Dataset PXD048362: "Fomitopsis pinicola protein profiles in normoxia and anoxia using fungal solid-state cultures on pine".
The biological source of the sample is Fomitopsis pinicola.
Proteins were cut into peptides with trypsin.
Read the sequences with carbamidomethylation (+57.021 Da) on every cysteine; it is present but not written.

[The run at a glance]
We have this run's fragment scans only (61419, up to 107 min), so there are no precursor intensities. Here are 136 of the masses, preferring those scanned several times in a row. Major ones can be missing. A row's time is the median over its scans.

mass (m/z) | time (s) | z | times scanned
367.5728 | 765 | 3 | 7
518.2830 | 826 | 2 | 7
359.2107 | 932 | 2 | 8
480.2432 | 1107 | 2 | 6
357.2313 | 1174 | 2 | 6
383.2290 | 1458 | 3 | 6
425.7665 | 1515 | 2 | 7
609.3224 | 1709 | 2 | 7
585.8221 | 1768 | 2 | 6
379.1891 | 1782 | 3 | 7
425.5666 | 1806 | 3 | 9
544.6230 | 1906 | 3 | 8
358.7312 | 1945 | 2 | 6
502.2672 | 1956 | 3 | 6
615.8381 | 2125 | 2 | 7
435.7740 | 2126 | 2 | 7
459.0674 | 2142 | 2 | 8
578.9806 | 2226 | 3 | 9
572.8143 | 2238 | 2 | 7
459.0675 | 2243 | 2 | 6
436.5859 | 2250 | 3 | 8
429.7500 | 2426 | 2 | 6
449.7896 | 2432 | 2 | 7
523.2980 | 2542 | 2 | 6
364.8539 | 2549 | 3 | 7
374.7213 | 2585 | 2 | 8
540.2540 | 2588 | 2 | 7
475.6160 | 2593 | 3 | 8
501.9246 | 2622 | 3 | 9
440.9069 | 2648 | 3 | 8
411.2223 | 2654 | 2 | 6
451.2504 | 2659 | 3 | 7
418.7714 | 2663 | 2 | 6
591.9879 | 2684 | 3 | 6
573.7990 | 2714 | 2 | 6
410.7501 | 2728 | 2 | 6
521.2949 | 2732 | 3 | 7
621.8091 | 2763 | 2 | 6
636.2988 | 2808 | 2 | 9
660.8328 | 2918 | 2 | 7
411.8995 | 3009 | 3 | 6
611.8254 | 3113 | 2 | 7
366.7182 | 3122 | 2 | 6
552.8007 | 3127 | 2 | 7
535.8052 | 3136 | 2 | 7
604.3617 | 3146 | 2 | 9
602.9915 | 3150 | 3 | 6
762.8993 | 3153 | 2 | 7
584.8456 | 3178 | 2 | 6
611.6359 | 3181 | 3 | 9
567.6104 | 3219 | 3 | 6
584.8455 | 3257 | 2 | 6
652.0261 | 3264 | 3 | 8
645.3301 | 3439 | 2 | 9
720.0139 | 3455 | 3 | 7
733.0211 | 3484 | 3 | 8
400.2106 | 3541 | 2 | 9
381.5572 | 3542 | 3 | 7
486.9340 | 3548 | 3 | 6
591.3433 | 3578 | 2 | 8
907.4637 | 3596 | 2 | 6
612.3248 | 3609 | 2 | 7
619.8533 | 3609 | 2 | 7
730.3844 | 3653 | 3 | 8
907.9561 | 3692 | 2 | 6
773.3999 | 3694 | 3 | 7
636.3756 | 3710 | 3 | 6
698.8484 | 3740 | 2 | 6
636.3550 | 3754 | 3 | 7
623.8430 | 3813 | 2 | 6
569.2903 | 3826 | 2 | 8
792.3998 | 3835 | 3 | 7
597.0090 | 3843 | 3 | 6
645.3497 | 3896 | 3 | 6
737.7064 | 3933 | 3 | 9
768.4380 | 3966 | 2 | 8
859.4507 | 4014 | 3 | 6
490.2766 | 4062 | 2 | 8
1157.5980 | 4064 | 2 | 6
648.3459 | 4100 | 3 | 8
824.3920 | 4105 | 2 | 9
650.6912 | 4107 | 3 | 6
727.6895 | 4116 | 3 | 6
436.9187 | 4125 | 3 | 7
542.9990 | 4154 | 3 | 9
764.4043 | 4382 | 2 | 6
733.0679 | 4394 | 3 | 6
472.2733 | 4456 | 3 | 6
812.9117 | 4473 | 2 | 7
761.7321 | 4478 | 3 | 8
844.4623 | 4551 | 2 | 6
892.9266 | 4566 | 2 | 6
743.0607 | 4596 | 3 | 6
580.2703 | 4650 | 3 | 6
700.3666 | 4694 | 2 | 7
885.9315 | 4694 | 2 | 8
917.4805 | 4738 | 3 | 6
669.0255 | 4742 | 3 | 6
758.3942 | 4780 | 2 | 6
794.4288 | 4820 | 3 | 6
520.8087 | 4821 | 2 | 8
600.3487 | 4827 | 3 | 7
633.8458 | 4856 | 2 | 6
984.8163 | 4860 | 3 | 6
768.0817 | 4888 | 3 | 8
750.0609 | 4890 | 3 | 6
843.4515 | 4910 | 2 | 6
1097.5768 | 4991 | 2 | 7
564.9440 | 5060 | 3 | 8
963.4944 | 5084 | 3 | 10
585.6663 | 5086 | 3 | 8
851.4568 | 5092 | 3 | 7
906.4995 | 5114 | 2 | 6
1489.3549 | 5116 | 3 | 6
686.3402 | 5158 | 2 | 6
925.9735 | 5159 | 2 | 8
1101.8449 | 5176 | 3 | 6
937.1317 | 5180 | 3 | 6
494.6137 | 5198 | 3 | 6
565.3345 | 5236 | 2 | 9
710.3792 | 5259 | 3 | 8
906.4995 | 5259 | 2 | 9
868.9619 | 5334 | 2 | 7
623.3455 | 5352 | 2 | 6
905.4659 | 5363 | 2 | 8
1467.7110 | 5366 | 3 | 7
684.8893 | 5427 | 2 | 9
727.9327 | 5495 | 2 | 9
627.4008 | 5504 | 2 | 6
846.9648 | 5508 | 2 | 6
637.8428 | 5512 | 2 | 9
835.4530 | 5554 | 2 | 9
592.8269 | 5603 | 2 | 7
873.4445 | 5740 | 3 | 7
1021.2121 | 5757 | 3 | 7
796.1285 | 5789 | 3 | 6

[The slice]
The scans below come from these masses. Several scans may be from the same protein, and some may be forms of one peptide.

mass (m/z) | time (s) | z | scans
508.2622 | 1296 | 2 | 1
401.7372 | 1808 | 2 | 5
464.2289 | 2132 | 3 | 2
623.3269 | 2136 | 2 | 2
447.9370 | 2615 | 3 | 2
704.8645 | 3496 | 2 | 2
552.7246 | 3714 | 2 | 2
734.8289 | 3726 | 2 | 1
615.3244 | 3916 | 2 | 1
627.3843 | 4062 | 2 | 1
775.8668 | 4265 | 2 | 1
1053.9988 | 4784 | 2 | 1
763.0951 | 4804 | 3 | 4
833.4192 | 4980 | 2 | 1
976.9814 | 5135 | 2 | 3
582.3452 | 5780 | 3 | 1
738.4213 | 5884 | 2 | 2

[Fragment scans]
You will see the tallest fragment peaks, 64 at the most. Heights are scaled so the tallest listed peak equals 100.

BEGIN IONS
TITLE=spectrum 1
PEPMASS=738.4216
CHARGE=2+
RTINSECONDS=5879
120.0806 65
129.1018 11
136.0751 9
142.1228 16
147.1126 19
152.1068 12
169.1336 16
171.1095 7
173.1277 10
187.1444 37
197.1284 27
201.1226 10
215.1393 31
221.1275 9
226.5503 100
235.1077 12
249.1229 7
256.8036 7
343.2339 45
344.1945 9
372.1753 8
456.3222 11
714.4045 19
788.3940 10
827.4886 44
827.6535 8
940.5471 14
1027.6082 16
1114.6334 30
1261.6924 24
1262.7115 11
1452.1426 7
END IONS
Best hit: LTFSSILEELPVK (99%)
Fragment assignments:
immonium F 120.08
y3 343.23
y7 827.49
a2 187.14
b2 215.14
y10 1114.63
b2-H2O 197.13
y11 1261.69
y6 714.40
y1 147.11
y9 1027.61
int FS 235.11
y1-H2O 129.10
y4 456.32
int SI-CO 173.13
int SI 201.12
int TF-CO 221.13
b3-H2O 344.19
int LEE 372.18
int TF 249.12

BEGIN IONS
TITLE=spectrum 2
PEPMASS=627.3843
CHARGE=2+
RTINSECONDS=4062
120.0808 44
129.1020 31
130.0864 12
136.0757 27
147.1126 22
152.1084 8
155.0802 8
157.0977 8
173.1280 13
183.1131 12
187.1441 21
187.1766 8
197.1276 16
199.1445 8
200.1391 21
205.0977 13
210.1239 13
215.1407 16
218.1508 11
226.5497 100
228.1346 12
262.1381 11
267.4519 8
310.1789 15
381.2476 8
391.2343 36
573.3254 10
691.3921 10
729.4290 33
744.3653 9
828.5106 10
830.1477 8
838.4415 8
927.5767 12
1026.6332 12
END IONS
Best hit: QVVVVPVAAPFK (99%)
Fragment assignments:
immonium F 120.08
y3 391.23
y7 729.43
y1-H2O 129.10
y1 147.11
a2 200.14
b3-NH3 310.18
b2-H2O 210.12
b2 228.13
y9 927.58
y1-NH3 130.09
y10 1026.63

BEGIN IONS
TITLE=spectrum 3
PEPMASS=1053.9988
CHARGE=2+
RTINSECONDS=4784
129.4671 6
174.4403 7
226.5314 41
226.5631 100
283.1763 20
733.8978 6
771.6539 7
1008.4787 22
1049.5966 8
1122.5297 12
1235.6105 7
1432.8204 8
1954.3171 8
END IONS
Best hit: (pyro)-QYPGKWELNPGDGAFYGPK (60%)
Fragment assignments:
y10 1008.48
y3-H2O 283.18
y11 1122.53
y12 1235.61

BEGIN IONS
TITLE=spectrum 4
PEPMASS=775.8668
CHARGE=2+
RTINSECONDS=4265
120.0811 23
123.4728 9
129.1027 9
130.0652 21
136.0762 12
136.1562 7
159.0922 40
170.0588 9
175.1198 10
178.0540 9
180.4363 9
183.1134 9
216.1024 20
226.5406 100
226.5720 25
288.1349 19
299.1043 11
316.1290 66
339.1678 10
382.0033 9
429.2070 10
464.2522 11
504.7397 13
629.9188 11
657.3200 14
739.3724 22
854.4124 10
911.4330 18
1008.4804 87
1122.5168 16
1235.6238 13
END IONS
Best hit: WELNPGDGAFYGPK (99%)
Fragment assignments:
y10 1008.48
b2 316.13
immonium W 159.09
immonium F 120.08
y7 739.37
a2 288.13
y9 911.43
y11 1122.52
y10++ 504.74
y12 1235.62
immonium Y 136.08
y4 464.25
y8 854.41
b3 429.21
y1-H2O 129.10

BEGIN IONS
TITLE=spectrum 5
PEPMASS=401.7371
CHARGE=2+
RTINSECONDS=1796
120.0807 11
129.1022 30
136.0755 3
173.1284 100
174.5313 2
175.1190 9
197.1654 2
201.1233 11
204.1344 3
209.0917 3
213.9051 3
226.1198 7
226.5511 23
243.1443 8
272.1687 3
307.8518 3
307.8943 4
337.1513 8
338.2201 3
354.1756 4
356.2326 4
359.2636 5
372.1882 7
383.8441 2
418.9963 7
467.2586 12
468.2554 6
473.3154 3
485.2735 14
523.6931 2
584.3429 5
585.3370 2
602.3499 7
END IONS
Best hit: SIENKLV (20%); SLENKLV (20%)
Leucine and isoleucine cannot be told apart here.
Fragment assignments (best match):
a2 173.13
int IENK 485.27
b2 201.12
int NK 243.14
int ENK 372.19
y5 602.35
y3 359.26
y5-H2O 584.34
int ENK-H2O 354.18
y4 473.32

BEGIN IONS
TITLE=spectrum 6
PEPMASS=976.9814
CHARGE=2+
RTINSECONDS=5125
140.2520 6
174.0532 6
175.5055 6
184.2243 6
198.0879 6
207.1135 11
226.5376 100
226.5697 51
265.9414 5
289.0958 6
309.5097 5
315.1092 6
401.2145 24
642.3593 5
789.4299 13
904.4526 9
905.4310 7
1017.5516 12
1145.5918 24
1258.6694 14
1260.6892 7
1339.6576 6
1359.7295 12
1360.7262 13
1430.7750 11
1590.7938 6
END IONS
Best hit: SFQCATIQLDFQLPER (99%)
Fragment assignments:
y9 1145.59
y3 401.21
y10 1258.67
y6 789.43
y11 isotope 1360.73
y8 1017.55
y11 1359.73
a2 207.11
y12 1430.78
y7 904.45
y13 1590.79
y5 642.36

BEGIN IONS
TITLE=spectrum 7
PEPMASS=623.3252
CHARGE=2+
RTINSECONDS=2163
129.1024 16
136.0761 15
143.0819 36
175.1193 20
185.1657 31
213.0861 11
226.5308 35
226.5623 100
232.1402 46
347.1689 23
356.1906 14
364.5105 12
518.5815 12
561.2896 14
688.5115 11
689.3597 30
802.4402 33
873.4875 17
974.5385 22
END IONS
Best hit: unassigned

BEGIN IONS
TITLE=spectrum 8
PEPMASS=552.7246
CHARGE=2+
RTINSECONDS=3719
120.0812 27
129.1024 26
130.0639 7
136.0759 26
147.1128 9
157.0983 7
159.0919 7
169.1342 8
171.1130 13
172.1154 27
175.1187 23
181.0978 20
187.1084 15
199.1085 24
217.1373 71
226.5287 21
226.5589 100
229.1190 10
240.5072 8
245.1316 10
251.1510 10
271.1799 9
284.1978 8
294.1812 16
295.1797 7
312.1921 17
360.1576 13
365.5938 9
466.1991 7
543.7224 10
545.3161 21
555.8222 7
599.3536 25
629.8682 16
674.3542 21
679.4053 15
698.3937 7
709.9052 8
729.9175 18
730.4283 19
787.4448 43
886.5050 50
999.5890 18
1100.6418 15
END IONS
Best hit: no peptide assigned
Seems to contain ions of: MLDVPTLVIEKQNR (3+, m/z 552.64): y1 175.12, b2 245.13, b3 360.16, y4 545.32, y5 674.35, y6 787.44, y7 886.51, y8 999.59, y9 1100.64

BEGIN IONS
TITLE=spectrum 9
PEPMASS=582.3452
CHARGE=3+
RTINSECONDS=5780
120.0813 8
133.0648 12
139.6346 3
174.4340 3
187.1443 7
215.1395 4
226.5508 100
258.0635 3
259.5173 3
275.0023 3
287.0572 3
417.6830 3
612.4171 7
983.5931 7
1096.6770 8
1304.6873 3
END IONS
Relative to scan 1, the neutral mass is about 269.19 Da heavier. Recurring here: scan 1's b2. Moved by the same mass: that scan's y3 to 612.42 (y5 here), y6 to 983.59 (y8 here), y7 to 1096.68 (y9 here).
Best hit: LTFSSILEELPVKIR (90%)
Fragment assignments:
y9 1096.68
immonium F 120.08
a2 187.14
y8 983.59
y5 612.42
b2 215.14

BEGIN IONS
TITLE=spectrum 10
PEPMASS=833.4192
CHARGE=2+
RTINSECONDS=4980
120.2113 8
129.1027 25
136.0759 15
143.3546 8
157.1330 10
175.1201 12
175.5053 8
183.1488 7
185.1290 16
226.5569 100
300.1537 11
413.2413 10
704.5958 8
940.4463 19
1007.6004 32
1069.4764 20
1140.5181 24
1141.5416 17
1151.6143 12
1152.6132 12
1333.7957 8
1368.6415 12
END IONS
Best hit: LALDLAESFEDTSVR (99%)
Fragment assignments:
y10 1140.52
y9 1069.48
y8 940.45
b2 185.13
y12 1368.64
y1 175.12
a2 157.13
b4 413.24

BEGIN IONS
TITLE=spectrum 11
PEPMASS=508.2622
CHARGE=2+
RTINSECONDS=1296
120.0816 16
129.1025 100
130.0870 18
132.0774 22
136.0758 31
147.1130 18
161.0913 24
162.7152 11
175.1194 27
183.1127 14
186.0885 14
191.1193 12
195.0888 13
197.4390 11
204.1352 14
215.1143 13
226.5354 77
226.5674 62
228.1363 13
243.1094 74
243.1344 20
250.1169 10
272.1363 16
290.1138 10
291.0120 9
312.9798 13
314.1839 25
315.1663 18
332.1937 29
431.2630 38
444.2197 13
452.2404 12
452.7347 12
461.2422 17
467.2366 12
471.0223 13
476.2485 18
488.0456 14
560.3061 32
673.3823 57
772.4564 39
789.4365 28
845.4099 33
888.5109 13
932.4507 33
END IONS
Best hit: no peptide assigned
Seems to contain ions of: GGQVLEVQGK (2+, m/z 507.78): y1 147.11, y2 204.14, b3 243.11, y3 332.19, y4 431.26, y5 560.31, y7 772.46

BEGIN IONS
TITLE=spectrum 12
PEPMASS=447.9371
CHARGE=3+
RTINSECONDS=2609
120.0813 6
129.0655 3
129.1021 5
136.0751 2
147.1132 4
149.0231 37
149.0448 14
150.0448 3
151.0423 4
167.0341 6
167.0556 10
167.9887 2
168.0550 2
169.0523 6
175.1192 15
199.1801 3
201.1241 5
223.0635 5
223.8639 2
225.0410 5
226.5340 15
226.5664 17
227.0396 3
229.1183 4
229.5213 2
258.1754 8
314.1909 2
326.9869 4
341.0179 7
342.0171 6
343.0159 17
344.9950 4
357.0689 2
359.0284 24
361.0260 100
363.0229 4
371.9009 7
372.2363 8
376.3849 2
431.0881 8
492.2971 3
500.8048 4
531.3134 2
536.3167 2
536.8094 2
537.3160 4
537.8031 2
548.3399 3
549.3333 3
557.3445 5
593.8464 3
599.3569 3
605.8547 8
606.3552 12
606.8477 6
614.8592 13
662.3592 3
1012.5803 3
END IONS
Best hit: IDITIRDALRR (99%)
Fragment assignments:
y1 175.12
y10++ 614.86
y4++ 258.18
y10-H2O++ 605.85
y9+++ isotope 372.24
y9+++ 371.90
y9++ 557.34
a2 201.12
y8++ 500.80
b2 229.12
y9-H2O++ 548.34
y2-NH3 314.19

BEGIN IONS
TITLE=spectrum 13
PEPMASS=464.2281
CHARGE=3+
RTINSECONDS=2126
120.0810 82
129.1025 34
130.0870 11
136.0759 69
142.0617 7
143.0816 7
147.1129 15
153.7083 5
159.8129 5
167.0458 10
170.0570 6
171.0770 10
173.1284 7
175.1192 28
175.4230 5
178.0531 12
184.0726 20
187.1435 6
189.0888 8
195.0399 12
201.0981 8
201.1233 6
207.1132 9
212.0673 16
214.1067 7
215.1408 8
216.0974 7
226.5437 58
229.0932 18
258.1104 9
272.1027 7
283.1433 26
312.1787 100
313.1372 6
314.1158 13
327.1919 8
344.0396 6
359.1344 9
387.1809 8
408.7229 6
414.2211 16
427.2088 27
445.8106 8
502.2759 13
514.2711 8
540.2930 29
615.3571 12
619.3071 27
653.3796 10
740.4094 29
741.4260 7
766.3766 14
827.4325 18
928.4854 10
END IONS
Best hit: NNFSTSSLIDHR (99%)
Fragment assignments:
y2 312.18
immonium F 120.08
y6 740.41
y4 540.29
y1 175.12
y3 427.21
b2 229.09
y7 827.43
y7++ 414.22
b2-NH3 212.07
y8 928.49
int ST-H2O 171.08
y5 653.38
b3-NH3 359.13
a2 201.10
int ST 189.09
y5++ 327.19
int SL-CO 173.13
y3++ 214.11
int SL 201.12

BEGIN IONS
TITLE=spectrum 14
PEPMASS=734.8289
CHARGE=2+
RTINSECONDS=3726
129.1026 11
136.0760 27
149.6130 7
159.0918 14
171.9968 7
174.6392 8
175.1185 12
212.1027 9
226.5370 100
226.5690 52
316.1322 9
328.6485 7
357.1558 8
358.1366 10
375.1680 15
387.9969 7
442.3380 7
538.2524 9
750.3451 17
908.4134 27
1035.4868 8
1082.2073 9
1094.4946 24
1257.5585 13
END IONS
Best hit: NPYWGTPDDTFR (99%)
Fragment assignments:
immonium Y 136.08
y8 908.41
y9 1094.49
y6 750.35
b3 375.17
immonium W 159.09
y10 1257.56
y1 175.12
b2 212.10
b3-H2O 357.16

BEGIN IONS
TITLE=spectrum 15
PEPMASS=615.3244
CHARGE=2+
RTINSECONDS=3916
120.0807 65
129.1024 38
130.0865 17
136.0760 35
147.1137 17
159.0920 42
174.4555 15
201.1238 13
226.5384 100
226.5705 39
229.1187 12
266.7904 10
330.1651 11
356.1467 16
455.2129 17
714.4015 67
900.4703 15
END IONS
Best hit: LDTWPEEVIK (90%)
Fragment assignments:
y6 714.40
immonium W 159.09
y1-H2O 129.10
y1-NH3 130.09
int PEEV 455.21
y1 147.11
int PEE 356.15
y7 900.47
a2 201.12
b2 229.12
b3 330.17

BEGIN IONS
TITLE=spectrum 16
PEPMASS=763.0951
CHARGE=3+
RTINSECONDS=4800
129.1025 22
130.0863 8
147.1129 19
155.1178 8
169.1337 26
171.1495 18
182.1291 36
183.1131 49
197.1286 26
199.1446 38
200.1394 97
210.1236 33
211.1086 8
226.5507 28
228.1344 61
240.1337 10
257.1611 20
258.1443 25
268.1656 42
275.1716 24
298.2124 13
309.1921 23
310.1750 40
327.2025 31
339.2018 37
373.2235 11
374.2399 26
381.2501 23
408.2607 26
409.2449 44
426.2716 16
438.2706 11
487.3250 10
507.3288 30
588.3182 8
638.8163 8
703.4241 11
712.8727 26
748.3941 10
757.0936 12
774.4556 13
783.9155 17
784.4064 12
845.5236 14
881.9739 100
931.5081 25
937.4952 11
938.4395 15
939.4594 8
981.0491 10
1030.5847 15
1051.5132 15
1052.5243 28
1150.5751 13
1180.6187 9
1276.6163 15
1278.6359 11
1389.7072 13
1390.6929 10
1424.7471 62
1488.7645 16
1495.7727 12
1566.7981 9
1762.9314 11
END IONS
Relative to scan 2, the neutral mass is about 1033.51 Da heavier. Recurring here: that scan's b2 and y1. Shifted by that mass: that scan's y3 to 1424.75 (y12 here), y7 to 1762.93 (y16 here).
Best hit: QVVVVPVAAPFKDYASEIVQK (99%)
Fragment assignments:
y16++ 881.97
a2 200.14
y12 1424.75
b2 228.13
b4-NH3 409.24
int PVA 268.17
b3-NH3 310.18
int VV 199.14
int PVAA 339.20
b2-H2O 210.12
b3 327.20
b5-H2O 507.33
y9 1052.52
int VP 197.13
y3 374.24
y12++ 712.87
b4-H2O 408.26
int VP-CO 169.13
y2-NH3 258.14
y17++ 931.51
y2 275.17
b3-H2O 309.19
y1-H2O 129.10
y2-H2O 257.16
y1 147.11
int VV-CO 171.15
y14++ 783.92
b4 426.27
y19++ 1030.58
b9-H2O 845.52
int VVV 298.21
precursor-H2O+++ 757.09
y13 1495.77
y8 937.50
y16 1762.93
int PFK 373.22
y13++ 748.39
int AAP 240.13
y4 487.33
y18++ 981.05
y10 1180.62
y14 1566.80
b2-NH3 211.11
y1-NH3 130.09

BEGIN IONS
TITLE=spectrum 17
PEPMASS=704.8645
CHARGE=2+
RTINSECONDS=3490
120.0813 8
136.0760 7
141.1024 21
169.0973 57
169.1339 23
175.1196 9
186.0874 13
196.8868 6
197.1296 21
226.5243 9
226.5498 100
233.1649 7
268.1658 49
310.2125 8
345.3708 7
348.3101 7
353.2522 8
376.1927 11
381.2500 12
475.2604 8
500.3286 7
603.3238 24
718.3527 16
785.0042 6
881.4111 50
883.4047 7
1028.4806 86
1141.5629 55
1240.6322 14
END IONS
Best hit: APVIFYDQVGSGR (99%)
Fragment assignments:
y9 1028.48
b2 169.10
y10 1141.56
y8 881.41
b3 268.17
y6 603.32
int PV-CO 169.13
int PV 197.13
a2 141.10
y7 718.35
y11 1240.63
b4 381.25
y4 376.19
y1 175.12
y5 475.26
int PVI 310.21
immonium F 120.08
a4 353.25
immonium Y 136.08

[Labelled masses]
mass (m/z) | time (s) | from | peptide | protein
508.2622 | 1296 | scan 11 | unknown | -
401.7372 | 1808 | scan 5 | SIENKLV (only a guess) | Probable threonine--tRNA ligase, cytoplasmic (S8F2H6), if the peptide is right
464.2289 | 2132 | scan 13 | NNFSTSSLIDHR | Eukaryotic translation initiation factor 3 subunit H (S8EKR7)
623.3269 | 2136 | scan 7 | unknown | -
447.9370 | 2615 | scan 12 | IDITIRDALRR | Probable threonine--tRNA ligase, cytoplasmic (S8F2H6)
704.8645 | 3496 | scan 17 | APVIFYDQVGSGR | AB hydrolase-1 domain-containing protein (S8DPU8)
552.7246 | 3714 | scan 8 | unknown | -
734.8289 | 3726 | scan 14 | NPYWGTPDDTFR | Uncharacterized protein (S8E1L5)
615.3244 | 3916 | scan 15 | LDTWPEEVIK | AB hydrolase-1 domain-containing protein (S8DPU8)
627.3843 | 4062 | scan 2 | QVVVVPVAAPFK | Probable threonine--tRNA ligase, cytoplasmic (S8F2H6)
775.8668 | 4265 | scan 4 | WELNPGDGAFYGPK | Probable threonine--tRNA ligase, cytoplasmic (S8F2H6)
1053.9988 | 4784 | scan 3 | (pyro)-QYPGKWELNPGDGAFYGPK (uncertain) | Probable threonine--tRNA ligase, cytoplasmic (S8F2H6), if the peptide is right
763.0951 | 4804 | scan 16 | QVVVVPVAAPFKDYASEIVQK | Probable threonine--tRNA ligase, cytoplasmic (S8F2H6)
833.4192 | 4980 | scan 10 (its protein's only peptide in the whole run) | LALDLAESFEDTSVR | Pentatricopeptide repeat-containing protein-mitochondrial domain-containing protein (S8EMD5) (rests on one peptide)
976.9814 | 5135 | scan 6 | SFQCATIQLDFQLPER | Probable threonine--tRNA ligase, cytoplasmic (S8F2H6)
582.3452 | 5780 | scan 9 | LTFSSILEELPVKIR | Eukaryotic translation initiation factor 3 subunit H (S8EKR7)
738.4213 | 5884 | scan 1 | LTFSSILEELPVK | Eukaryotic translation initiation factor 3 subunit H (S8EKR7)

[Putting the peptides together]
- Scans 1, 9 and 13: 3 peptides of Eukaryotic translation initiation factor 3 subunit H (FOMPIDRAFT_1114837, S8EKR7, Fomitopsis schrenkii). These scans cover residues 188-214 of its 373 residues.
- Scans 2, 4, 6, 12 and 16: 5 peptides of Probable threonine--tRNA ligase, cytoplasmic (FOMPIDRAFT_1026618, S8F2H6, Fomitopsis schrenkii). These scans cover residues 529-569 and 623-643 of its 728 residues. Scans 3 and 5 may belong here too.
- Scans 15 and 17: 2 peptides of AB hydrolase-1 domain-containing protein (FOMPIDRAFT_1032930, S8DPU8, Fomitopsis schrenkii). These scans cover residues 63-75 and 196-205 of its 304 residues.